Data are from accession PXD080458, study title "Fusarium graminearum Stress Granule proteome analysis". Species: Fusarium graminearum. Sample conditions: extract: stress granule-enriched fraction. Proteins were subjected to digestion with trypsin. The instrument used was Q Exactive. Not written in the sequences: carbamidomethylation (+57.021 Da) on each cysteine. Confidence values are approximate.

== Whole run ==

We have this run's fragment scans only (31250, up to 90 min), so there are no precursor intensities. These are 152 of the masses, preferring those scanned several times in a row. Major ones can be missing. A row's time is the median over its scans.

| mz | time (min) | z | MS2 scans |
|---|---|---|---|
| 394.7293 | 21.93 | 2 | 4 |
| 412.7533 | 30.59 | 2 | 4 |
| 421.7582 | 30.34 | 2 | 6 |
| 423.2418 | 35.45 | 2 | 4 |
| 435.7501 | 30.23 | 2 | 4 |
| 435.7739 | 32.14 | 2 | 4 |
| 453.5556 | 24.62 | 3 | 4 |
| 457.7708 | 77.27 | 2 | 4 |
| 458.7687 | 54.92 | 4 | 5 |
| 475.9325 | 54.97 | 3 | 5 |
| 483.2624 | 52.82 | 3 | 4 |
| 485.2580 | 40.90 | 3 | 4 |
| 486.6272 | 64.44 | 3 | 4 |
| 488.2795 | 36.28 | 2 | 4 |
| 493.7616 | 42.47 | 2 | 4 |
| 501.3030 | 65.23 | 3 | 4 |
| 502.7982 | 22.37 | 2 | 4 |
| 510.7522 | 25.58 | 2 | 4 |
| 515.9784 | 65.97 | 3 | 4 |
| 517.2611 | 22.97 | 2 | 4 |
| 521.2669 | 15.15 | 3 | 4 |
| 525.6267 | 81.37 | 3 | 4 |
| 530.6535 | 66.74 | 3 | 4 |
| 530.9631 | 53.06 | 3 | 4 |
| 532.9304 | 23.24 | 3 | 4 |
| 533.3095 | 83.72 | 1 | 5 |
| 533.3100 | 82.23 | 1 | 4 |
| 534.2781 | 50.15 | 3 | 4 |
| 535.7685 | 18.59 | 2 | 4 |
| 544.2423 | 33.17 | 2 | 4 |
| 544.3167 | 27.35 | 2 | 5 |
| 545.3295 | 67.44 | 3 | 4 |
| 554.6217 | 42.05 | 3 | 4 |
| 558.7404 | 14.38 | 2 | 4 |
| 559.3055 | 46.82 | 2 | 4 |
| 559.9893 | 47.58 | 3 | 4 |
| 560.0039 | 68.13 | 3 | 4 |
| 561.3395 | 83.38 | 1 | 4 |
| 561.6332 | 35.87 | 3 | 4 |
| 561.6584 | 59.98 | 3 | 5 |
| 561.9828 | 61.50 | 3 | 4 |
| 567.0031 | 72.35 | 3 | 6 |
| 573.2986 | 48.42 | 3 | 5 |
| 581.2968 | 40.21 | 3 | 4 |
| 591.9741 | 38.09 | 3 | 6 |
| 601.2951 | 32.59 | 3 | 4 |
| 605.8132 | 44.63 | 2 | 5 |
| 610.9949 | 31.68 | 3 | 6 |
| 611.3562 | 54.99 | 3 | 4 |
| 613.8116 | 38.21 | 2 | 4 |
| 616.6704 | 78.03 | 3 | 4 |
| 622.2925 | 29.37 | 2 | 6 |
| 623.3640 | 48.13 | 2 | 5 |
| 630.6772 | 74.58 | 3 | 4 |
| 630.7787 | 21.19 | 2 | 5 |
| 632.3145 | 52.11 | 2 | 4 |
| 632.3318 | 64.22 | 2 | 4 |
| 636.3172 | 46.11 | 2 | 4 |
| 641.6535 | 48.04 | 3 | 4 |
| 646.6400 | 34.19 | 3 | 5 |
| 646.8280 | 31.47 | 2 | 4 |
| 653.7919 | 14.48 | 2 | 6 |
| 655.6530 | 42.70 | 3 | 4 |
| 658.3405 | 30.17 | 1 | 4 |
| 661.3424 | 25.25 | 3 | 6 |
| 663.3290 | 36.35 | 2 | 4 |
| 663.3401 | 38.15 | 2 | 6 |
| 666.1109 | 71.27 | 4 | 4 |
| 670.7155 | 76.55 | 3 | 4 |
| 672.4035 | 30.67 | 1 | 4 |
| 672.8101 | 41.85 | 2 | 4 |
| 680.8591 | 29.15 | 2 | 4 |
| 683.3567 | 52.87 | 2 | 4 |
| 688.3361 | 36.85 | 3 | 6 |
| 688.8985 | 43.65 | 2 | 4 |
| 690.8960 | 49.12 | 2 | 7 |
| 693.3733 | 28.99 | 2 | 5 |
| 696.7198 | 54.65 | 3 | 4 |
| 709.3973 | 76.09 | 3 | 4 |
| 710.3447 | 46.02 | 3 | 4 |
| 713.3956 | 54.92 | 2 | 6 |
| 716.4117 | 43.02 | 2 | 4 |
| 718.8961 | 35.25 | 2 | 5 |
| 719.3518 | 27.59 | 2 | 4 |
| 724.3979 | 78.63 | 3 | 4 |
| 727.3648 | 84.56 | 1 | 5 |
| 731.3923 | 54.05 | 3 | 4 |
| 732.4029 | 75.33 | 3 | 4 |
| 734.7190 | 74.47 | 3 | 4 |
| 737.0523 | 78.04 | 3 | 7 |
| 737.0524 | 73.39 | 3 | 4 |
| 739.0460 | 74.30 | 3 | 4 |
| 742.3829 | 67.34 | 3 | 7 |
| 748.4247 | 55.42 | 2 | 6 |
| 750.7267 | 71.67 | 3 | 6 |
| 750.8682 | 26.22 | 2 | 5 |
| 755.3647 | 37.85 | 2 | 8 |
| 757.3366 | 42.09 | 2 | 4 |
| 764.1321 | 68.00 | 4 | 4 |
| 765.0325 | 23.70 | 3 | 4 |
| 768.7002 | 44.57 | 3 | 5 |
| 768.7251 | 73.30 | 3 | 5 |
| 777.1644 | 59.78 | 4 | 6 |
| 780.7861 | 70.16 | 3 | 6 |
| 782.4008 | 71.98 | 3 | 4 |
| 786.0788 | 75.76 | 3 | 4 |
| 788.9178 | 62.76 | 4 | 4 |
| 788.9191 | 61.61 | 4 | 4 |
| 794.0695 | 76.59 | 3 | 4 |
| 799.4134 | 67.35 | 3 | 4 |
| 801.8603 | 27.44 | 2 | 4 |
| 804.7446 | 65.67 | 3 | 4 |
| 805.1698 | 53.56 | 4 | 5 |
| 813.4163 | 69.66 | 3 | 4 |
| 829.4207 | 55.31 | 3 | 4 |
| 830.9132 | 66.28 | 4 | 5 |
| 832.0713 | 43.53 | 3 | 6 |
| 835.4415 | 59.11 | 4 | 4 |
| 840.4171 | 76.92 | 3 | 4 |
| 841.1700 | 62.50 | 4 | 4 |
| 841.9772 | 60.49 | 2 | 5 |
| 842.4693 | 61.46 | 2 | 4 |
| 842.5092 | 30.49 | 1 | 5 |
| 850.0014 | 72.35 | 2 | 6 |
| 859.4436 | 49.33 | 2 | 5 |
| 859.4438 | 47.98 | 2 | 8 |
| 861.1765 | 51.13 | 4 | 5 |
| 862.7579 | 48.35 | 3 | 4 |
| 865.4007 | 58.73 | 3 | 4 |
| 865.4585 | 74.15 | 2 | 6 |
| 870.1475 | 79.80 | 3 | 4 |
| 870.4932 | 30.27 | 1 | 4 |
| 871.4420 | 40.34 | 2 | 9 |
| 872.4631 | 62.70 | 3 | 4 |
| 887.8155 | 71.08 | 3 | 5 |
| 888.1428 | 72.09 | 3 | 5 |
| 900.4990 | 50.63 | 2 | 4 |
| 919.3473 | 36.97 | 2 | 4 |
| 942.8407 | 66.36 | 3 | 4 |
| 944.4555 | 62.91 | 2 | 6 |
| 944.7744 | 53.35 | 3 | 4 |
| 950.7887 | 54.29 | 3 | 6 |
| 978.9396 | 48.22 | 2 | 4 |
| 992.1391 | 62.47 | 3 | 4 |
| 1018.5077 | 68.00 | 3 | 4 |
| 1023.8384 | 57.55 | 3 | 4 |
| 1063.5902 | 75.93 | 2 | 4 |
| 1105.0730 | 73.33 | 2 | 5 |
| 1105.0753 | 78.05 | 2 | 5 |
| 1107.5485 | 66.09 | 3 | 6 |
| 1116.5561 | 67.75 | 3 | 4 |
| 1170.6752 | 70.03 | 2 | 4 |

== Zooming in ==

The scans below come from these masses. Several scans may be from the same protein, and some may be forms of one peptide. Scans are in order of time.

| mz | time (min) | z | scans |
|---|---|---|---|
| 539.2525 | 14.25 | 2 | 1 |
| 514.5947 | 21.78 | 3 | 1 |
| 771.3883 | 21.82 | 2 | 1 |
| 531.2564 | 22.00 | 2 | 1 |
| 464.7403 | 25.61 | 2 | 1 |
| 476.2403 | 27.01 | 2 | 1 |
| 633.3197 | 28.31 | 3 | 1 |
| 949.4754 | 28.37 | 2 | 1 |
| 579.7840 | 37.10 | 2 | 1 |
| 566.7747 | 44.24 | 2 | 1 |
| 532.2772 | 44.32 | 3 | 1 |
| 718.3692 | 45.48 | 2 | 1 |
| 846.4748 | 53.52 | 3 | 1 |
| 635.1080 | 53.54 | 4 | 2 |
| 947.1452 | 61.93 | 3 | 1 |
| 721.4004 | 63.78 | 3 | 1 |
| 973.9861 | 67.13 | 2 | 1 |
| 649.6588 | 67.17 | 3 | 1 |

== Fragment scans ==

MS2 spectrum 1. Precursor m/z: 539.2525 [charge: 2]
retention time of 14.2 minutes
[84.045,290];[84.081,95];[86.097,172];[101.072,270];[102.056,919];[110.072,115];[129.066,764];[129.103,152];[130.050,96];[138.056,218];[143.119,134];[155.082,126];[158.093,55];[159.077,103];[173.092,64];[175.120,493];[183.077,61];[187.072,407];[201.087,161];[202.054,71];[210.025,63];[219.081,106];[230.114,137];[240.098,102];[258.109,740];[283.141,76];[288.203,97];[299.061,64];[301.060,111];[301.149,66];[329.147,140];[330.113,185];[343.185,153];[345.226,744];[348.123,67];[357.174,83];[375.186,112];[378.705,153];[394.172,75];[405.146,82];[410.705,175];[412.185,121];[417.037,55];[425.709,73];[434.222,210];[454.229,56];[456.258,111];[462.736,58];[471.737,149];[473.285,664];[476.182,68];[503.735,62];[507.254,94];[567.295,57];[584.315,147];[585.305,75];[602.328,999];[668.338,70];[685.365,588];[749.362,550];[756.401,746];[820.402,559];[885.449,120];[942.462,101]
Proposed sequence: AGEAM[Oxidation]EQGLR
Reliability: 99%
Competing matches: none
Protein: uracil phosphoribosyltransferase (FUG_LOCUS343227, A0A2H3HQA5, Gibberella zeae)
Fragment ions: 175.120 [y1 +R], 288.203 [y2 +L], 345.226 [y3 +G], 473.285 [y4 +Q], 602.328 [y5 +E], 749.362 [y6 +M[Oxidation]], 375.186 [y6 2+], 820.402 [y7 +A], 410.705 [y7 2+], 503.735 [y9 2+ +GE], 129.066 [b2 +AG], 258.109 [b3 +E], 329.147 [b4 +A], 476.182 [b5 +M[Oxidation]], 158.093 [y1-NH3], 456.258 [y4-NH3], 584.315 [y5-H2O], 585.305 [y5-NH3], 685.365 [y6-CH4SO], 343.185 [y6-CH4SO 2+], 756.401 [y7-CH4SO], 378.705 [y7-CH4SO 2+], 885.449 [y8-CH4SO], 942.462 [y9-CH4SO], 471.737 [y9-CH4SO 2+], 240.098 [b3-H2O], 412.185 [b5-CH4SO], 101.072 [a2], 230.114 [a3], 301.149 [a4], 507.254 [precursor-CH4SO 2+], 159.077 [int GE-CO], 173.092 [int EA-CO], 183.077 [int EA-H2O], 187.072 [int GE], 201.087 [int EA], 219.081 [int AM[Oxidation]], 330.113 [int EAM[Oxidation]-H2O], 348.123 [int EAM[Oxidation]], 405.146 [int M[Oxidation]EQ], 84.045 [imm. E-H2O], 86.097 [imm. L/I], 102.056 [imm. E]

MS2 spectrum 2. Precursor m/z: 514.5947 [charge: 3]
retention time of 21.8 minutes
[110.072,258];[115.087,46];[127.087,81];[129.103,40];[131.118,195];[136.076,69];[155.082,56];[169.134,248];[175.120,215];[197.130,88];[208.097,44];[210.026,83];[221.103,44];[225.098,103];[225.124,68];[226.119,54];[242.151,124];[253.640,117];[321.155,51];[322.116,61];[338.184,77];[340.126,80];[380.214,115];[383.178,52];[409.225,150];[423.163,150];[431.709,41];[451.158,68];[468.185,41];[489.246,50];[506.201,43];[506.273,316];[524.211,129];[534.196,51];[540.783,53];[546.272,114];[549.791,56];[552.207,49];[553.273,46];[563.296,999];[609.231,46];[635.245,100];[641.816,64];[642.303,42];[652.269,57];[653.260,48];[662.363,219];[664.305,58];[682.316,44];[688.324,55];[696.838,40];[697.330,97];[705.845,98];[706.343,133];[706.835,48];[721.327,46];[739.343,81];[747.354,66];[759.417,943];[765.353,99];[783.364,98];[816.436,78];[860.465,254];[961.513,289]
Proposed sequence: IQDSHTTPVGPAYR
Reliability: 99%
Competing matches: none
Protein: uracil phosphoribosyltransferase (FUG_LOCUS343227, A0A2H3HQA5, Gibberella zeae)
Fragment ions: 175.120 [y1 +R], 338.184 [y2 +Y], 409.225 [y3 +A], 506.273 [y4 +P], 253.640 [y4 2+], 563.296 [y5 +G], 662.363 [y6 +V], 759.417 [y7 +P], 380.214 [y7 2+], 860.465 [y8 +T], 961.513 [y9 +T], 549.791 [y10 2+ +H], 242.151 [b2 +IQ], 682.316 [b6], 783.364 [b7 +T], 321.155 [y2-NH3], 489.246 [y4-NH3], 546.272 [y5-NH3], 540.783 [y10-H2O 2+], 641.816 [y12-H2O 2+], 642.303 [y12-NH3 2+], 705.845 [y13-H2O 2+], 706.343 [y13-NH3 2+], 225.124 [b2-NH3], 664.305 [b6-H2O], 765.353 [b7-H2O], 383.178 [b7-H2O 2+], 431.709 [b8-H2O 2+], 127.087 [int GP-CO], 155.082 [int GP], 169.134 [int PV-CO], 197.130 [int PV], 225.098 [int SH], 226.119 [int GPA], 322.116 [int DSH-H2O], 340.126 [int DSH], 468.185 [int QDSH], 110.072 [imm. H], 136.076 [imm. Y]

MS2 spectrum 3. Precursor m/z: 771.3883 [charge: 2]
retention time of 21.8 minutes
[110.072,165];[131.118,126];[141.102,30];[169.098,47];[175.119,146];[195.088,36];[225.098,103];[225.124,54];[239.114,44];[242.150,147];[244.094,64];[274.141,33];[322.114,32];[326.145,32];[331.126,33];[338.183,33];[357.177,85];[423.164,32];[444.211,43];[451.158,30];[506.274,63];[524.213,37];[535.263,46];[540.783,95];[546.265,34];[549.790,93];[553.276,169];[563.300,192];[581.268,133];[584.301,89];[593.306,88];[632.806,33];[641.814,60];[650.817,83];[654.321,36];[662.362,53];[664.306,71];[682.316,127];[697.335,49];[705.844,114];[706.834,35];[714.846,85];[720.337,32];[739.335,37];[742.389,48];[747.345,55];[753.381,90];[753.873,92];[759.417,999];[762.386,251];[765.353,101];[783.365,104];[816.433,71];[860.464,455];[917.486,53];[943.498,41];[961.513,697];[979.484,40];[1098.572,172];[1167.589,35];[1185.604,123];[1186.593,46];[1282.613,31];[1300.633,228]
Same neutral mass as scan 2, at another charge and at about the same time. Shared peaks include scan 2's y2, y4, y5, y6, y7, y8, y9 and y10 2+.
Proposed sequence: IQDSHTTPVGPAYR
Reliability: 99%
Competing matches: none
Protein: uracil phosphoribosyltransferase (FUG_LOCUS343227, A0A2H3HQA5, Gibberella zeae)
Fragment ions: 175.119 [y1 +R], 338.183 [y2 +Y], 506.274 [y4 +PA], 563.300 [y5 +G], 662.362 [y6 +V], 759.417 [y7 +P], 860.464 [y8 +T], 961.513 [y9 +T], 1098.572 [y10 +H], 549.790 [y10 2+], 1185.604 [y11 +S], 593.306 [y11 2+], 1300.633 [y12 +D], 650.817 [y12 2+], 714.846 [y13 2+ +Q], 242.150 [b2 +IQ], 357.177 [b3 +D], 444.211 [b4 +S], 581.268 [b5 +H], 682.316 [b6 +T], 783.365 [b7 +T], 979.484 [b9 +PV], 546.265 [y5-NH3], 742.389 [y7-NH3], 943.498 [y9-H2O], 540.783 [y10-H2O 2+], 1167.589 [y11-H2O], 584.301 [y11-H2O 2+], 1282.613 [y12-H2O], 641.814 [y12-H2O 2+], 705.844 [y13-H2O 2+], 225.124 [b2-NH3], 664.306 [b6-H2O], 765.353 [b7-H2O], 1186.593 [b12-H2O], 553.276 [a5], 654.321 [a6], 762.386 [precursor-H2O 2+], 141.102 [int PA-CO], 169.098 [int PA], 225.098 [int SH], 239.114 [int HT], 244.094 [int QD], 326.145 [int SHT], 331.126 [int QDS], 110.072 [imm. H]

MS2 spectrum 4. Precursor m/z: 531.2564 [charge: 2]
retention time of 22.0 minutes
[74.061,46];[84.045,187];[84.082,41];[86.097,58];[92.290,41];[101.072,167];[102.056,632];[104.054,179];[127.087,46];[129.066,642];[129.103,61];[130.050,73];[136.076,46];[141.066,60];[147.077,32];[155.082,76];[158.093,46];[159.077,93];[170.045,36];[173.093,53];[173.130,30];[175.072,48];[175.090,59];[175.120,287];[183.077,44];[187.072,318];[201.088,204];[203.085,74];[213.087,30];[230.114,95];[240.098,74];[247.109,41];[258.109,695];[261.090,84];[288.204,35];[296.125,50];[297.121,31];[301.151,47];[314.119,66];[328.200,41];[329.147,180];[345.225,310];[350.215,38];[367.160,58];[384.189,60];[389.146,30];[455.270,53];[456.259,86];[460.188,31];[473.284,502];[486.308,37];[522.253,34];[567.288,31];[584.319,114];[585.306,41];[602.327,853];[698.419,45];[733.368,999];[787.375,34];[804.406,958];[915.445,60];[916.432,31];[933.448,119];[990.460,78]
Against scan 1, the neutral mass is about 15.99 Da lighter. The peaks in common include scan 1's b2, b3, b4, y1, y2, y3, y4 and y5. Shifted by that mass: that scan's b5 to 460.188, y6 to 733.368, y7 to 804.406.
Proposed sequence: AGEAMEQGLR
Reliability: 99%
Competing matches: none
Protein: uracil phosphoribosyltransferase (FUG_LOCUS343227, A0A2H3HQA5, Gibberella zeae)
Fragment ions: 175.120 [y1 +R], 288.204 [y2 +L], 345.225 [y3 +G], 473.284 [y4 +Q], 602.327 [y5 +E], 733.368 [y6 +M], 804.406 [y7 +A], 933.448 [y8 +E], 129.066 [b2 +AG], 258.109 [b3 +E], 329.147 [b4 +A], 460.188 [b5 +M], 158.093 [y1-NH3], 328.200 [y3-NH3], 455.270 [y4-H2O], 456.259 [y4-NH3], 584.319 [y5-H2O], 585.306 [y5-NH3], 787.375 [y7-NH3], 915.445 [y8-H2O], 240.098 [b3-H2O], 101.072 [a2], 230.114 [a3], 301.151 [a4], 522.253 [precursor-H2O 2+], 159.077 [int GE-CO], 173.093 [int EA-CO], 175.090 [int AM-CO], 183.077 [int EA-H2O], 187.072 [int GE], 201.088 [int EA], 203.085 [int AM], 261.090 [int ME], 84.045 [imm. E-H2O], 86.097 [imm. L/I], 102.056 [imm. E], 104.054 [imm. M]

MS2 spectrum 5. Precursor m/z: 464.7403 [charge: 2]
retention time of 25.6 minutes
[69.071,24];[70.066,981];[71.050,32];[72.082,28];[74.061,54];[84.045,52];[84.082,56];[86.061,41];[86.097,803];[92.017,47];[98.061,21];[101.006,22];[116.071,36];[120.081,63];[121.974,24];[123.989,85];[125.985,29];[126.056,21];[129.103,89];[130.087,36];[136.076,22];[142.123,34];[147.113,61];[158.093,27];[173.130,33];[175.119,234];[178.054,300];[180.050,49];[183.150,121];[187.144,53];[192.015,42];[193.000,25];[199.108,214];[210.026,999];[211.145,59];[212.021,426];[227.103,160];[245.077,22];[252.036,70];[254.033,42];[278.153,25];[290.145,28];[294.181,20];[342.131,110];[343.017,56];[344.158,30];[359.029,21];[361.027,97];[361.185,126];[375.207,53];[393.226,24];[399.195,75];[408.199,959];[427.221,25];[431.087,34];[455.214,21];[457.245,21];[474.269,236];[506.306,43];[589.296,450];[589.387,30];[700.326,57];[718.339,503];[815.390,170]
Proposed sequence: LPEDIADR
Reliability: 99%
Competing matches: none
Protein: uracil phosphoribosyltransferase (FUG_LOCUS343227, A0A2H3HQA5, Gibberella zeae)
Fragment ions: 175.119 [y1 +R], 290.145 [y2 +D], 361.185 [y3 +A], 474.269 [y4 +I], 589.296 [y5 +D], 718.339 [y6 +E], 815.390 [y7 +P], 408.199 [y7 2+], 211.145 [b2 +LP], 455.214 [b4 +ED], 158.093 [y1-NH3], 344.158 [y3-NH3], 457.245 [y4-NH3], 700.326 [y6-H2O], 399.195 [y7-H2O 2+], 183.150 [a2], 427.221 [a4], 199.108 [int PE-CO], 227.103 [int PE], 245.077 [int ED], 342.131 [int PED], 70.066 [imm. P], 84.045 [imm. E-H2O], 86.097 [imm. L/I]

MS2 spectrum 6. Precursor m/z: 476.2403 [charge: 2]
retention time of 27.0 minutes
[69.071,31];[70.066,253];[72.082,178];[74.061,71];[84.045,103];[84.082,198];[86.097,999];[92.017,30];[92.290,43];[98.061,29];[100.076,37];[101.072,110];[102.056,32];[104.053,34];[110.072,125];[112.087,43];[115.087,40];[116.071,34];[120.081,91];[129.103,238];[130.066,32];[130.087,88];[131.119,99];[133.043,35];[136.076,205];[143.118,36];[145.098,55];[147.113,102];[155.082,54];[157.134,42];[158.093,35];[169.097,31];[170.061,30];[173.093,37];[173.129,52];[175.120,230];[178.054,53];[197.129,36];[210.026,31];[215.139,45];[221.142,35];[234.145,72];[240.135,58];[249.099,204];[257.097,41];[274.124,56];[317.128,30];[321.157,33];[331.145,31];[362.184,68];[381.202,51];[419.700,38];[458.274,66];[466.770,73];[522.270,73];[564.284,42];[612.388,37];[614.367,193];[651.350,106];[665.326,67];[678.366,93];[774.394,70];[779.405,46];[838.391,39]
Proposed sequence: ICGVSIM[Oxidation]R
Reliability: 98%
Competing matches: none
Protein: uracil phosphoribosyltransferase (FUG_LOCUS343227, A0A2H3HQA5, Gibberella zeae)
Fragment ions: 175.120 [y1 +R], 522.270 [y4 +SIM[Oxidation]], 678.366 [y6 +GV], 838.391 [y7 +C], 419.700 [y7 2+], 274.124 [b2 +IC], 331.145 [b3 +G], 158.093 [y1-NH3], 458.274 [y4-CH4SO], 614.367 [y6-CH4SO], 774.394 [y7-CH4SO], 317.128 [int CGV], 72.082 [imm. V], 86.097 [imm. L/I], 104.053 [imm. M], 112.087 [imm. R-NH3], 133.043 [imm. C(cam)]

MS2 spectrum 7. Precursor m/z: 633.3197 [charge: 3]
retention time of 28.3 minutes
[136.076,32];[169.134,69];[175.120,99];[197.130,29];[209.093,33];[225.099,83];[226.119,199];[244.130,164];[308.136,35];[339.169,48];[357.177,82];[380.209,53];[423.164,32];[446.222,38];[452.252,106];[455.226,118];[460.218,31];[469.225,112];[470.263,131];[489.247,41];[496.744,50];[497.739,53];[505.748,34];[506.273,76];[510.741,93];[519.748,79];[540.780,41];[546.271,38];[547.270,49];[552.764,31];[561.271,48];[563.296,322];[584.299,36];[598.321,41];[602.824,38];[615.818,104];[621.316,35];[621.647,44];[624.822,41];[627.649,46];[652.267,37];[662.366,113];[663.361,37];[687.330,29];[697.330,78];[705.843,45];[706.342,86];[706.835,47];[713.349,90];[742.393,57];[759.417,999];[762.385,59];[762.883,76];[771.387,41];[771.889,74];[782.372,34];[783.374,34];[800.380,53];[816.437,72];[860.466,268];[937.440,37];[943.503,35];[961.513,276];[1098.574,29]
Against scan 2, this peptide measures about 356.17 Da heavier. Shared peaks include scan 2's y1, y4, y5, y6, y7, y7 2+, y8 and y9. Moved by the same mass: scan 2's b2 to 598.321 (b5 here).
Proposed sequence: [Acetyl]-ADKIQDSHTTPVGPAYR
Reliability: 99%
Competing matches: none
Protein: uracil phosphoribosyltransferase (FUG_LOCUS343227, A0A2H3HQA5, Gibberella zeae)
Fragment ions: 175.120 [y1 +R], 506.273 [y4 +PAY], 563.296 [y5 +G], 662.366 [y6 +V], 759.417 [y7 +P], 380.209 [y7 2+], 860.466 [y8 +T], 961.513 [y9 +T], 1098.574 [y10 +H], 771.387 [y14 2+], 357.177 [b3 +[Acetyl]-ADK], 470.263 [b4 +I], 598.321 [b5 +Q], 713.349 [b6 +D], 800.380 [b7 +S], 937.440 [b8 +H], 469.225 [b8 2+], 519.748 [b9 2+ +T], 489.247 [y4-NH3], 546.271 [y5-NH3], 742.393 [y7-NH3], 943.503 [y9-H2O], 540.780 [y10-H2O 2+], 584.299 [y11-H2O 2+], 705.843 [y13-H2O 2+], 706.342 [y13-NH3 2+], 762.385 [y14-H2O 2+], 762.883 [y14-NH3 2+], 339.169 [b3-H2O], 452.252 [b4-H2O], 782.372 [b7-H2O], 460.218 [b8-H2O 2+], 510.741 [b9-H2O 2+], 561.271 [b10-H2O 2+], 771.889 [b15-H2O 2+], 627.649 [precursor-NH3 3+], 169.134 [int PV-CO], 197.130 [int PV], 225.099 [int SH], 226.119 [int GPA], 244.130 [int DK], 136.076 [imm. Y], 783.374 [b7-H2O isotope]

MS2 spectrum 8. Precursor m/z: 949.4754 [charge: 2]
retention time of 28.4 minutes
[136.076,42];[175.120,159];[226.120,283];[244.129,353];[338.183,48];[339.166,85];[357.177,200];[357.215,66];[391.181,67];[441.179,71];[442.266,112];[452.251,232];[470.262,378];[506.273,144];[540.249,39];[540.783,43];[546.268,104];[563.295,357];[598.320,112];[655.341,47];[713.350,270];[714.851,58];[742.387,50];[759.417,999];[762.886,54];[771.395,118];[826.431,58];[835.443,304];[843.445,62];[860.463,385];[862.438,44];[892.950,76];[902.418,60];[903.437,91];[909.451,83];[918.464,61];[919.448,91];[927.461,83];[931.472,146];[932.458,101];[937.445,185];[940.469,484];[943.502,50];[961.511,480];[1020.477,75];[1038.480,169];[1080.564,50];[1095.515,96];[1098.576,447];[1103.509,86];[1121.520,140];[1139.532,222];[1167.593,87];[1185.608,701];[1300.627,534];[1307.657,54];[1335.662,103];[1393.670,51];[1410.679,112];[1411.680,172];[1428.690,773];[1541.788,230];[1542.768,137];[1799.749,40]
The same neutral mass as scan 7, in a different charge state and at about the same time. Recurring here: that scan's y1, y4, y5, y7, y8, y9, y10 and y14 2+.
Proposed sequence: [Acetyl]-ADKIQDSHTTPVGPAYR
Reliability: 99%
Competing matches: none
Protein: uracil phosphoribosyltransferase (FUG_LOCUS343227, A0A2H3HQA5, Gibberella zeae)
Fragment ions: 175.120 [y1 +R], 338.183 [y2 +Y], 506.273 [y4 +PA], 563.295 [y5 +G], 759.417 [y7 +PV], 860.463 [y8 +T], 961.511 [y9 +T], 1098.576 [y10 +H], 1185.608 [y11 +S], 1300.627 [y12 +D], 1428.690 [y13 +Q], 714.851 [y13 2+], 1541.788 [y14 +I], 771.395 [y14 2+], 835.443 [y15 2+ +K], 892.950 [y16 2+ +D], 357.177 [b3 +[Acetyl]-ADK], 470.262 [b4 +I], 598.320 [b5 +Q], 713.350 [b6 +D], 937.445 [b8 +SH], 1038.480 [b9 +T], 1139.532 [b10 +T], 1335.662 [b12 +PV], 546.268 [y5-NH3], 742.387 [y7-NH3], 843.445 [y8-NH3], 943.502 [y9-H2O], 1080.564 [y10-H2O], 540.783 [y10-H2O 2+], 1167.593 [y11-H2O], 1410.679 [y13-H2O], 1411.680 [y13-NH3], 762.886 [y14-NH3 2+], 826.431 [y15-H2O 2+], 339.166 [b3-H2O], 452.251 [b4-H2O], 1020.477 [b9-H2O], 1121.520 [b10-H2O], 1542.768 [b15-H2O], 442.266 [a4], 1307.657 [a12], 940.469 [precursor-H2O 2+], 226.120 [int GPA], 244.129 [int DK], 357.215 [int DKI], 136.076 [imm. Y]

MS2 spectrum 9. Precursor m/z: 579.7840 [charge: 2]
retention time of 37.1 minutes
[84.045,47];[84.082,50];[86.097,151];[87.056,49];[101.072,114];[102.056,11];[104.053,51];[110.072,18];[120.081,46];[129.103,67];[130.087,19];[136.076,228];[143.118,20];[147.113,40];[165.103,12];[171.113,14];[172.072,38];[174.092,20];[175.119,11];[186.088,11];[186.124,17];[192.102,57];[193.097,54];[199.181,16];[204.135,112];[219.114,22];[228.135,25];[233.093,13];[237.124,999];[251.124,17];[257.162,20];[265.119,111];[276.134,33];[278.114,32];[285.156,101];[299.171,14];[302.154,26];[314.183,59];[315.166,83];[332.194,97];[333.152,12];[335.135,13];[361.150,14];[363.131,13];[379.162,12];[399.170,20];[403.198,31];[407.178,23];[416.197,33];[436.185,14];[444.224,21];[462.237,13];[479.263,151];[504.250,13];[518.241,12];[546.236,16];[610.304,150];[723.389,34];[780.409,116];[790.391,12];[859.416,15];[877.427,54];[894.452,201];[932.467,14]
Proposed sequence: TYNGLMFQGK
Reliability: 99%
Competing matches: none
Protein: uracil phosphoribosyltransferase (FUG_LOCUS343227, A0A2H3HQA5, Gibberella zeae)
Fragment ions: 147.113 [y1 +K], 204.135 [y2 +G], 332.194 [y3 +Q], 479.263 [y4 +F], 610.304 [y5 +M], 723.389 [y6 +L], 780.409 [y7 +G], 894.452 [y8 +N], 265.119 [b2 +TY], 379.162 [b3 +N], 436.185 [b4 +G], 129.103 [y1-H2O], 130.087 [y1-NH3], 186.124 [y2-H2O], 314.183 [y3-H2O], 315.166 [y3-NH3], 462.237 [y4-NH3], 877.427 [y8-NH3], 361.150 [b3-H2O], 237.124 [a2], 143.118 [int GL-CO], 171.113 [int GL], 172.072 [int NG], 186.088 [int QG], 276.134 [int FQ], 278.114 [int YN], 285.156 [int NGL], 302.154 [int GLM], 335.135 [int YNG], 407.178 [int MFQ], 416.197 [int NGLM], 84.045 [imm. Q-NH3], 84.082 [imm. K-NH3], 86.097 [imm. L/I], 87.056 [imm. N], 101.072 [imm. Q], 104.053 [imm. M], 120.081 [imm. F], 136.076 [imm. Y]

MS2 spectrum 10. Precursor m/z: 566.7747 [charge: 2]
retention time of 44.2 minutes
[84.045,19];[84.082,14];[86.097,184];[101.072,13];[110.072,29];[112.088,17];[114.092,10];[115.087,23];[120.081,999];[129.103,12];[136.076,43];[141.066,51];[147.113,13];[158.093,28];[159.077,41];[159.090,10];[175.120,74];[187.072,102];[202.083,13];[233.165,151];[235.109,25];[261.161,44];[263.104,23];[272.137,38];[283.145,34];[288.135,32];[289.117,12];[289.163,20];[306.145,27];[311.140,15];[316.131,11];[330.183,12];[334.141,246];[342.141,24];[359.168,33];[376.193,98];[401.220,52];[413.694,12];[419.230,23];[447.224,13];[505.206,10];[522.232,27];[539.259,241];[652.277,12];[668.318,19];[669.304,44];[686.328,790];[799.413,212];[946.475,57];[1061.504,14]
Proposed sequence: ADFIFYSNR
Reliability: 99%
Competing matches: none
Protein: uracil phosphoribosyltransferase (FUG_LOCUS343227, A0A2H3HQA5, Gibberella zeae)
Fragment ions: 175.120 [y1 +R], 289.163 [y2 +N], 376.193 [y3 +S], 539.259 [y4 +Y], 686.328 [y5 +F], 799.413 [y6 +I], 946.475 [y7 +F], 1061.504 [y8 +D], 187.072 [b2 +AD], 334.141 [b3 +F], 447.224 [b4 +I], 158.093 [y1-NH3], 272.137 [y2-NH3], 359.168 [y3-NH3], 522.232 [y4-NH3], 668.318 [y5-H2O], 669.304 [y5-NH3], 316.131 [b3-H2O], 159.077 [a2], 306.145 [a3], 419.230 [a4], 202.083 [int SN], 233.165 [int FI-CO], 235.109 [int DF-CO], 261.161 [int FI], 263.104 [int DF], 283.145 [int FY-CO], 311.140 [int FY], 86.097 [imm. L/I], 112.088 [imm. R-NH3], 120.081 [imm. F], 136.076 [imm. Y]

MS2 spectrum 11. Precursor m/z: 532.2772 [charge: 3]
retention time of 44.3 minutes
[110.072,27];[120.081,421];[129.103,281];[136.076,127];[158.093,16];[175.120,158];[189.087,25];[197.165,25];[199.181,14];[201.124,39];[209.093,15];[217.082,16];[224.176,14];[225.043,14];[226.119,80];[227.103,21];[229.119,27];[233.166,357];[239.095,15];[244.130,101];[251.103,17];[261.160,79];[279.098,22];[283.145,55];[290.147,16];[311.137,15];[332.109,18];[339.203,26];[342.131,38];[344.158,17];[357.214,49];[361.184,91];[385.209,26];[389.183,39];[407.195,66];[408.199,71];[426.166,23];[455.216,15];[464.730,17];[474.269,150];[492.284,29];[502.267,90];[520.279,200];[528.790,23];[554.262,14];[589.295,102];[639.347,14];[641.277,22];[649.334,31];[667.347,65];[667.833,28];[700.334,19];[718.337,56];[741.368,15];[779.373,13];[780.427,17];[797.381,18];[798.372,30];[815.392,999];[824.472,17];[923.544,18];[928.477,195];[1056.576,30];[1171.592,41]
Against scan 5, this peptide measures about 666.34 Da heavier. Recurring here: scan 5's y1, y2, y3, y4, y5, y6, y7 and y7 2+.
Proposed sequence: LFYDKLPEDIADR
Reliability: 99%
Competing matches: none
Protein: uracil phosphoribosyltransferase (FUG_LOCUS343227, A0A2H3HQA5, Gibberella zeae)
Fragment ions: 175.120 [y1 +R], 290.147 [y2 +D], 361.184 [y3 +A], 474.269 [y4 +I], 589.295 [y5 +D], 718.337 [y6 +E], 815.392 [y7 +P], 408.199 [y7 2+], 928.477 [y8 +L], 1056.576 [y9 +K], 528.790 [y9 2+], 1171.592 [y10 +D], 667.833 [y11 2+ +Y], 741.368 [y12 2+ +F], 261.160 [b2 +LF], 667.347 [b5 +YDK], 780.427 [b6 +L], 158.093 [y1-NH3], 344.158 [y3-NH3], 700.334 [y6-H2O], 797.381 [y7-H2O], 798.372 [y7-NH3], 520.279 [y9-NH3 2+], 649.334 [b5-H2O], 233.166 [a2], 639.347 [a5], 201.124 [int DI-CO], 209.093 [int PE-H2O], 227.103 [int PE], 229.119 [int DI], 244.130 [int DK], 251.103 [int YD-CO], 279.098 [int YD], 283.145 [int FY-CO], 311.137 [int FY], 342.131 [int PED], 357.214 [int DKL], 407.195 [int YDK], 426.166 [int FYD], 455.216 [int LPED], 554.262 [int FYDK], 641.277 [int PEDIAD], 120.081 [imm. F], 136.076 [imm. Y]

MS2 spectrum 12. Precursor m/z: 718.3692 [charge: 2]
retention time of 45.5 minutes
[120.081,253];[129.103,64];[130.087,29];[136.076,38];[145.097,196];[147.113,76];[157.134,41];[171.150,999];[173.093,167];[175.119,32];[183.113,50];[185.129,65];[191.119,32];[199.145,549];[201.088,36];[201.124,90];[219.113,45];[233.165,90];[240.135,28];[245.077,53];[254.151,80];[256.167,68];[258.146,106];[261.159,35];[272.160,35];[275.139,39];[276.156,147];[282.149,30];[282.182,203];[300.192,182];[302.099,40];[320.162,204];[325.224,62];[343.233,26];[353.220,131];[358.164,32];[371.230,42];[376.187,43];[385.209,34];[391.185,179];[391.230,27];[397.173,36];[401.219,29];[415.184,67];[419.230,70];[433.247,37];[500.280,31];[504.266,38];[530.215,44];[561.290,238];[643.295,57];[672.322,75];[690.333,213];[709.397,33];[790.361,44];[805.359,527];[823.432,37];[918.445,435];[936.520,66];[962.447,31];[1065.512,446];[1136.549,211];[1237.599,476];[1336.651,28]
Proposed sequence: VVTAFIDEGLDEK
Reliability: 99%
Competing matches: none
Protein: uracil phosphoribosyltransferase (FUG_LOCUS343227, A0A2H3HQA5, Gibberella zeae)
Fragment ions: 147.113 [y1 +K], 276.156 [y2 +E], 391.185 [y3 +D], 504.266 [y4 +L], 561.290 [y5 +G], 690.333 [y6 +E], 805.359 [y7 +D], 918.445 [y8 +I], 1065.512 [y9 +F], 1136.549 [y10 +A], 1237.599 [y11 +T], 199.145 [b2 +VV], 300.192 [b3 +T], 371.230 [b4 +A], 129.103 [y1-H2O], 130.087 [y1-NH3], 258.146 [y2-H2O], 672.322 [y6-H2O], 282.182 [b3-H2O], 353.220 [b4-H2O], 171.150 [a2], 343.233 [a4], 145.097 [int TA-CO], 173.093 [int TA], 183.113 [int VT-H2O], 191.119 [int AF-CO], 201.124 [int VT], 219.113 [int AF], 233.165 [int FI-CO], 245.077 [int DE], 254.151 [int VTA-H2O], 261.159 [int FI], 272.160 [int VTA], 302.099 [int DEG], 320.162 [int TAF], 358.164 [int IDE], 376.187 [int FID], 415.184 [int IDEG], 419.230 [int VTAF], 433.247 [int TAFI], 120.081 [imm. F]

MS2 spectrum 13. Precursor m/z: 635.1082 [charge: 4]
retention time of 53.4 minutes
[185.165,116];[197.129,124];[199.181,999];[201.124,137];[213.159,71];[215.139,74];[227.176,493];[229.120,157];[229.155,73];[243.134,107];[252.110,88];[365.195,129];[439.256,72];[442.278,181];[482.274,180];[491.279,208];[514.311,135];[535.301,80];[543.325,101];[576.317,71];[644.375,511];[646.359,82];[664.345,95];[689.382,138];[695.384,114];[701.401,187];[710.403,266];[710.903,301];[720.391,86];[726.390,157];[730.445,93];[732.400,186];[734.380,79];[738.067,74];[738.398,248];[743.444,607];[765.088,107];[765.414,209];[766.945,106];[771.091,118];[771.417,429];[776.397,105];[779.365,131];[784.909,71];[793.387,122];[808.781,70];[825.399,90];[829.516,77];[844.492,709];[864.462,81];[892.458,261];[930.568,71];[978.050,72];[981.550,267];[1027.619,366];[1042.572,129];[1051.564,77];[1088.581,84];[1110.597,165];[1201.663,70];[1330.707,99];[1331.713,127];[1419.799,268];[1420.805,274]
Proposed sequence: LLVEEGLNHLPVIEHTVTTPIGR
Reliability: 99%
Competing matches: none
Protein: uracil phosphoribosyltransferase (FUG_LOCUS343227, A0A2H3HQA5, Gibberella zeae)
Fragment ions: 442.278 [y4], 543.325 [y5 +T], 644.375 [y6 +T], 743.444 [y7 +V], 844.492 [y8 +T], 981.550 [y9 +H], 491.279 [y9 2+], 1110.597 [y10 +E], 1419.799 [y13 +PVI], 710.403 [y13 2+], 766.945 [y14 2+ +L], 738.067 [y20 3+], 771.091 [y21 3+ +V], 808.781 [y22 3+ +L], 227.176 [b2 +LL], 482.274 [y9-H2O 2+], 701.401 [y13-H2O 2+], 1088.581 [b20-NH3 2+], 199.181 [a2], 185.165 [int LV-CO], 197.129 [int PV], 201.124 [int TV], 213.159 [int LV], 215.139 [int IE-CO], 229.120 [int VE], 243.134 [int IE], 252.110 [int NH], 365.195 [int LNH], 439.256 [int PVIE], 576.317 [int PVIEH], 710.903 [y13 2+ isotope], 1420.805 [y13 isotope]

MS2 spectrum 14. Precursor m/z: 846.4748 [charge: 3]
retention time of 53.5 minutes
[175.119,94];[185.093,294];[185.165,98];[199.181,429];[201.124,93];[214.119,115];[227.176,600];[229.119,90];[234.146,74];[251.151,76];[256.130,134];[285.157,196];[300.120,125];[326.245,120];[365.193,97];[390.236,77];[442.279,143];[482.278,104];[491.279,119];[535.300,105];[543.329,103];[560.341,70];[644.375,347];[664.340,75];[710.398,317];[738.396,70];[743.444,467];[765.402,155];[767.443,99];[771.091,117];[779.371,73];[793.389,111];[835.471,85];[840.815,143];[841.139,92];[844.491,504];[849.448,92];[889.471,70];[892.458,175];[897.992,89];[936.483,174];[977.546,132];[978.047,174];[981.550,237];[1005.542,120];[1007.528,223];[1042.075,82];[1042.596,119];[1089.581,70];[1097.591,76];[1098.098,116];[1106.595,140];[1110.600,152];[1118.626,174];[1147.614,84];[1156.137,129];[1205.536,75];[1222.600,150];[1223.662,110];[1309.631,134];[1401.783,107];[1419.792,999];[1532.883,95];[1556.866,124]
Same neutral mass as scan 13, in a different charge state and at about the same time. Shared peaks include that scan's y7, y8, y9, y9 2+, y10, y13, y13 2+ and y21 3+.
Proposed sequence: LLVEEGLNHLPVIEHTVTTPIGR
Reliability: 99%
Competing matches: none
Protein: uracil phosphoribosyltransferase (FUG_LOCUS343227, A0A2H3HQA5, Gibberella zeae)
Fragment ions: 175.119 [y1 +R], 442.279 [y4 +PIG], 543.329 [y5 +T], 644.375 [y6 +T], 743.444 [y7 +V], 844.491 [y8 +T], 981.550 [y9 +H], 491.279 [y9 2+], 1110.600 [y10 +E], 1223.662 [y11 +I], 1419.792 [y13 +PV], 710.398 [y13 2+], 1532.883 [y14 +L], 835.471 [y15 2+ +H], 977.546 [y18 2+ +GLN], 1042.075 [y19 2+ +E], 1106.595 [y20 2+ +E], 1156.137 [y21 2+ +V], 771.091 [y21 3+], 227.176 [b2 +LL], 326.245 [b3 +V], 1005.542 [b9], 1118.626 [b10 +L], 1556.866 [b14], 897.992 [b16 2+ +HT], 482.278 [y9-H2O 2+], 1401.783 [y13-H2O], 1097.591 [y20-H2O 2+], 1147.614 [y21-NH3 2+], 889.471 [b16-NH3 2+], 199.181 [a2], 201.124 [int TV], 229.119 [int VE], 251.151 [int HL], 285.157 [int GLN], 365.193 [int LNH], 978.047 [y18 2+ isotope], 1098.098 [y20-H2O 2+ isotope]

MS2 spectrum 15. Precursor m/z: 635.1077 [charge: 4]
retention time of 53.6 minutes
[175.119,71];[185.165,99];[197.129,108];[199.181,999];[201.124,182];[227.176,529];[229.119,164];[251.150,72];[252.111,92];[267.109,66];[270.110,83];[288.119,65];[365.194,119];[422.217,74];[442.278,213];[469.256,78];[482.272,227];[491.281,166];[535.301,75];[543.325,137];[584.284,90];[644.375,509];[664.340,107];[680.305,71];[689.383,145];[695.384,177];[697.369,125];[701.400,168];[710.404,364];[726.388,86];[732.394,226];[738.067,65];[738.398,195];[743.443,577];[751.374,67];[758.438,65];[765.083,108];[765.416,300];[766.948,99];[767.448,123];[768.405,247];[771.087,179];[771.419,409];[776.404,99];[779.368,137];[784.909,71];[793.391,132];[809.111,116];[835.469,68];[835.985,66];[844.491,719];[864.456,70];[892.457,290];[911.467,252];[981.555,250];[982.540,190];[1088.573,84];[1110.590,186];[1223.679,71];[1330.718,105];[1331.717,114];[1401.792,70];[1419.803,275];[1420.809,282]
Same neutral mass as scan 14, in a different charge state and at about the same time. The peaks in common include scan 14's y9, y9 2+, y10, y11, y13, y13 2+, y15 2+ and y21 3+.
Proposed sequence: LLVEEGLNHLPVIEHTVTTPIGR
Reliability: 99%
Competing matches: none
Protein: uracil phosphoribosyltransferase (FUG_LOCUS343227, A0A2H3HQA5, Gibberella zeae)
Fragment ions: 175.119 [y1 +R], 442.278 [y4 +PIG], 543.325 [y5 +T], 644.375 [y6 +T], 743.443 [y7 +V], 844.491 [y8 +T], 981.555 [y9 +H], 491.281 [y9 2+], 1110.590 [y10 +E], 1223.679 [y11 +I], 1419.803 [y13 +PV], 710.404 [y13 2+], 766.948 [y14 2+ +L], 835.469 [y15 2+ +H], 738.067 [y20 3+], 771.087 [y21 3+ +V], 227.176 [b2 +LL], 482.272 [y9-H2O 2+], 1401.792 [y13-H2O], 701.400 [y13-H2O 2+], 758.438 [y14-NH3 2+], 199.181 [a2], 197.129 [int PV], 201.124 [int TV], 229.119 [int VE], 251.150 [int HL], 252.111 [int NH], 267.109 [int EH], 365.194 [int LNH], 422.217 [int GLNH], 767.448 [y14 2+ isotope], 771.419 [y21 3+ isotope], 1420.809 [y13 isotope]

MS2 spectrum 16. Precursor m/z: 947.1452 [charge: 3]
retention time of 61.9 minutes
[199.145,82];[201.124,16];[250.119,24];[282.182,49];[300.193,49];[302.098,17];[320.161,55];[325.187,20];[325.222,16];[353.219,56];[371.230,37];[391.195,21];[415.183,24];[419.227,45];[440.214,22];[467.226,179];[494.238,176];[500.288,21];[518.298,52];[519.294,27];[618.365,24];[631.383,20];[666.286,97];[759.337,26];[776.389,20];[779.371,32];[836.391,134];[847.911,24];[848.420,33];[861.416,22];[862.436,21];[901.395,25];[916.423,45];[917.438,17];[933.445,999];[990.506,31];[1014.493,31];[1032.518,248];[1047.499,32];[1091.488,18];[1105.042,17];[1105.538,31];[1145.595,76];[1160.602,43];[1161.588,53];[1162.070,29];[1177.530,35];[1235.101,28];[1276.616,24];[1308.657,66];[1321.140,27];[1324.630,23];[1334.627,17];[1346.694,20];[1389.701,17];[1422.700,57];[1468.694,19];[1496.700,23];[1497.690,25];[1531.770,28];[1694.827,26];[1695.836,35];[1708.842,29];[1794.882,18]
Compared with scan 12, the neutral mass is about 1403.69 Da heavier. Shared peaks include scan 12's b2, b3 and b4. Shifted by that mass: that scan's y3 to 1794.882 (y16 here).
Proposed sequence: VVTAFIDEGLDEKNYIVPGLGDFGDR
Reliability: 99%
Competing matches: none
Protein: uracil phosphoribosyltransferase (FUG_LOCUS343227, A0A2H3HQA5, Gibberella zeae)
Fragment ions: 494.238 [y4], 666.286 [y6 +GD], 779.371 [y7 +L], 836.391 [y8 +G], 933.445 [y9 +P], 467.226 [y9 2+], 1032.518 [y10 +V], 1145.595 [y11 +I], 1308.657 [y12 +Y], 1422.700 [y13 +N], 1794.882 [y16 +DEK], 1047.499 [y19 2+ +EGL], 1105.042 [y20 2+ +D], 1235.101 [y22 2+ +FI], 1321.140 [y24 2+ +TA], 199.145 [b2 +VV], 300.193 [b3 +T], 371.230 [b4 +A], 518.298 [b5 +F], 631.383 [b6 +I], 1160.602 [b11], 1531.770 [b14 +EKN], 1694.827 [b15 +Y], 847.911 [b15 2+], 916.423 [y9-NH3], 1014.493 [y10-H2O], 282.182 [b3-H2O], 353.219 [b4-H2O], 500.288 [b5-H2O], 1324.630 [b25-NH3 2+], 201.124 [int VT], 302.098 [int DEG], 320.161 [int TAF], 325.187 [int PGLG], 391.195 [int NYI], 415.183 [int IDEG], 419.227 [int VTAF], 440.214 [int PGLGD], 519.294 [int KNYI], 848.420 [b15 2+ isotope], 1105.538 [y20 2+ isotope], 1695.836 [b15 isotope]

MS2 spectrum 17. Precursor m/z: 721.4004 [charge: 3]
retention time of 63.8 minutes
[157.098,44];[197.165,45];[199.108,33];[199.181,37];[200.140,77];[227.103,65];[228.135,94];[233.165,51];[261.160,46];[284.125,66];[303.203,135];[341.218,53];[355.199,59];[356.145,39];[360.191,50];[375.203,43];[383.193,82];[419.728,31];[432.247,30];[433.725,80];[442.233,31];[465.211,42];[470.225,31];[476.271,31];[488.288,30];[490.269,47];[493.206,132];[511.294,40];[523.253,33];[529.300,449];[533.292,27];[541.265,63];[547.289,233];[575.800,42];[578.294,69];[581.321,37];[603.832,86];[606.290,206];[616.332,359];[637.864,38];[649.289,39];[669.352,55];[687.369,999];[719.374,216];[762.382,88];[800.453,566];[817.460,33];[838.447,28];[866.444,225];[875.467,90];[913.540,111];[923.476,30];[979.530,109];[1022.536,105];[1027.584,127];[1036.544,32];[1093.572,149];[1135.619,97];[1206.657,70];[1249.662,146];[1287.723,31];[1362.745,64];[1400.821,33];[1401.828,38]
Proposed sequence: GVPEEHILFLNLIASPEGVK
Reliability: 99%
Competing matches: none
Protein: uracil phosphoribosyltransferase (FUG_LOCUS343227, A0A2H3HQA5, Gibberella zeae)
Fragment ions: 303.203 [y3 +GVK], 432.247 [y4 +E], 529.300 [y5 +P], 616.332 [y6 +S], 687.369 [y7 +A], 800.453 [y8 +I], 913.540 [y9 +L], 1027.584 [y10 +N], 1400.821 [y13 +LFL], 157.098 [b2 +GV], 383.193 [b4 +PE], 762.382 [b7 +EHI], 875.467 [b8 +L], 1022.536 [b9 +F], 1135.619 [b10 +L], 1249.662 [b11 +N], 1362.745 [b12 +L], 817.460 [b15 2+ +IAS], 511.294 [y5-H2O], 669.352 [y7-H2O], 355.199 [a4], 199.108 [int PE-CO], 200.140 [int LN-CO], 227.103 [int PE], 228.135 [int LN], 233.165 [int LF-CO], 261.160 [int LF], 284.125 [int PEG], 341.218 [int LNL], 356.145 [int PEE], 375.203 [int FLN], 488.288 [int LFLN], 493.206 [int PEEH], 606.290 [int PEEHI], 719.374 [int PEEHIL], 1401.828 [y13 isotope]

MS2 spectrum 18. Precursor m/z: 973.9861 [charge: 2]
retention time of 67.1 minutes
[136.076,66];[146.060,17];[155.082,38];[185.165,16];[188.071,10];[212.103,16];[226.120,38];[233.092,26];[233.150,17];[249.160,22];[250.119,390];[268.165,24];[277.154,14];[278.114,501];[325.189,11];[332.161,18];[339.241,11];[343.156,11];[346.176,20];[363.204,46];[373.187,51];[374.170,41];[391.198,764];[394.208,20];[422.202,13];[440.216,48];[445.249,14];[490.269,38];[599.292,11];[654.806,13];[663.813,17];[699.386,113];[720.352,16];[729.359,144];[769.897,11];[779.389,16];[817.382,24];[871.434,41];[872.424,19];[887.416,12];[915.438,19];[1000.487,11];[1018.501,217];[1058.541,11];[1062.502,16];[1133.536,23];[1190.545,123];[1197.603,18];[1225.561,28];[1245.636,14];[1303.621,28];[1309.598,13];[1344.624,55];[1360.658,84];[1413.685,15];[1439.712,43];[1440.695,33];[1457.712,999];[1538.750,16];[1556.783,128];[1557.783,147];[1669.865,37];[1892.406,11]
Proposed sequence: NYIVPGLGDFGDRFYTI
Reliability: 99%
Competing matches: none
Protein: uracil phosphoribosyltransferase (FUG_LOCUS343227, A0A2H3HQA5, Gibberella zeae)
Fragment ions: 233.150 [y2 +TI], 699.386 [y5 +RFY], 871.434 [y7 +GD], 1018.501 [y8 +F], 1133.536 [y9 +D], 1190.545 [y10 +G], 1360.658 [y12 +GL], 1457.712 [y13 +P], 729.359 [y13 2+], 1556.783 [y14 +V], 1669.865 [y15 +I], 278.114 [b2 +NY], 391.198 [b3 +I], 490.269 [b4 +V], 1000.487 [y8-H2O], 1439.712 [y13-H2O], 1440.695 [y13-NH3], 720.352 [y13-H2O 2+], 769.897 [y14-H2O 2+], 373.187 [b3-H2O], 374.170 [b3-NH3], 1058.541 [b10-H2O], 250.119 [a2], 363.204 [a3], 155.082 [int PG], 249.160 [int YI-CO], 268.165 [int PGL], 277.154 [int YI], 325.189 [int PGLG], 440.216 [int PGLGD], 136.076 [imm. Y], 1557.783 [y14 isotope]

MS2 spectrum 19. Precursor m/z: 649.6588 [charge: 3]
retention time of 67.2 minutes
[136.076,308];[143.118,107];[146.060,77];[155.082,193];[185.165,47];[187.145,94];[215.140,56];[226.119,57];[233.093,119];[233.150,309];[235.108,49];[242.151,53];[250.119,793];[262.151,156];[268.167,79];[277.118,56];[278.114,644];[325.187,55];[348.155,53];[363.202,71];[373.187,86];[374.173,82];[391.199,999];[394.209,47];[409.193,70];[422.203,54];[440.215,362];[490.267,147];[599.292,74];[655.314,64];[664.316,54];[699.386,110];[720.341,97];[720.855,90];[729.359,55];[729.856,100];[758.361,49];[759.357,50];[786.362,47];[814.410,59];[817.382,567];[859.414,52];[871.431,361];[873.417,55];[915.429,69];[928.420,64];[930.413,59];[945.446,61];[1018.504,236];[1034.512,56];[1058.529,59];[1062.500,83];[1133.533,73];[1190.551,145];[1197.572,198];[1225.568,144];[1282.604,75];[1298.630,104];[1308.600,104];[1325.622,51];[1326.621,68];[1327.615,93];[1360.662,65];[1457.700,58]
Same neutral mass as scan 18, in a different charge state and at about the same time. The peaks in common include that scan's y5, y7, y8, y9, y10, y12, y13 and y13 2+.
Proposed sequence: NYIVPGLGDFGDRFYTI
Reliability: 99%
Competing matches: none
Protein: uracil phosphoribosyltransferase (FUG_LOCUS343227, A0A2H3HQA5, Gibberella zeae)
Fragment ions: 233.150 [y2 +TI], 699.386 [y5 +RFY], 814.410 [y6 +D], 871.431 [y7 +G], 1018.504 [y8 +F], 1133.533 [y9 +D], 1190.551 [y10 +G], 1360.662 [y12 +GL], 1457.700 [y13 +P], 729.359 [y13 2+], 278.114 [b2 +NY], 391.199 [b3 +I], 490.267 [b4 +V], 215.140 [y2-H2O], 373.187 [b3-H2O], 374.173 [b3-NH3], 1058.529 [b10-H2O], 250.119 [a2], 363.202 [a3], 155.082 [int PG], 268.167 [int PGL], 325.187 [int PGLG], 440.215 [int PGLGD], 136.076 [imm. Y]

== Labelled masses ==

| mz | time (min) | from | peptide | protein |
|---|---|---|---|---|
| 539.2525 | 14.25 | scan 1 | AGEAM[Oxidation]EQGLR | uracil phosphoribosyltransferase (A0A2H3HQA5) |
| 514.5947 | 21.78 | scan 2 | IQDSHTTPVGPAYR | uracil phosphoribosyltransferase (A0A2H3HQA5) |
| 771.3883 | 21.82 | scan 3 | IQDSHTTPVGPAYR | uracil phosphoribosyltransferase (A0A2H3HQA5) |
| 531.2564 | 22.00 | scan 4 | AGEAMEQGLR | uracil phosphoribosyltransferase (A0A2H3HQA5) |
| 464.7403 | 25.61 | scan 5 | LPEDIADR | uracil phosphoribosyltransferase (A0A2H3HQA5) |
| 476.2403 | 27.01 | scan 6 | ICGVSIM[Oxidation]R | uracil phosphoribosyltransferase (A0A2H3HQA5) |
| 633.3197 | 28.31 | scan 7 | [Acetyl]-ADKIQDSHTTPVGPAYR | uracil phosphoribosyltransferase (A0A2H3HQA5) |
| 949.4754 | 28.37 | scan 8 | [Acetyl]-ADKIQDSHTTPVGPAYR | uracil phosphoribosyltransferase (A0A2H3HQA5) |
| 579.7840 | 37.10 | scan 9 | TYNGLMFQGK | uracil phosphoribosyltransferase (A0A2H3HQA5) |
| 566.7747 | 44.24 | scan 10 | ADFIFYSNR | uracil phosphoribosyltransferase (A0A2H3HQA5) |
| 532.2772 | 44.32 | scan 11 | LFYDKLPEDIADR | uracil phosphoribosyltransferase (A0A2H3HQA5) |
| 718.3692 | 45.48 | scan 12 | VVTAFIDEGLDEK | uracil phosphoribosyltransferase (A0A2H3HQA5) |
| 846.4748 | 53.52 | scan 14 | LLVEEGLNHLPVIEHTVTTPIGR | uracil phosphoribosyltransferase (A0A2H3HQA5) |
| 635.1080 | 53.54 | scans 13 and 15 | LLVEEGLNHLPVIEHTVTTPIGR | uracil phosphoribosyltransferase (A0A2H3HQA5) |
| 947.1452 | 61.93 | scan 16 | VVTAFIDEGLDEKNYIVPGLGDFGDR | uracil phosphoribosyltransferase (A0A2H3HQA5) |
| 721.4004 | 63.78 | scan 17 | GVPEEHILFLNLIASPEGVK | uracil phosphoribosyltransferase (A0A2H3HQA5) |
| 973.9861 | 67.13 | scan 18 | NYIVPGLGDFGDRFYTI | uracil phosphoribosyltransferase (A0A2H3HQA5) |
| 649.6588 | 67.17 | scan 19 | NYIVPGLGDFGDRFYTI | uracil phosphoribosyltransferase (A0A2H3HQA5) |

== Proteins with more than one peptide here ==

- Scans 1, 2, 3, 4, 5, 6, 7, 8, 9, 10, 11, 12, 13, 14, 15, 16, 17, 18 and 19: 13 peptides of uracil phosphoribosyltransferase (FUG_LOCUS343227, A0A2H3HQA5, Gibberella zeae). These scans cover residues 2-18, 61-69, 73-123, 147-159, 185-204 and 215-244 of its 244 residues.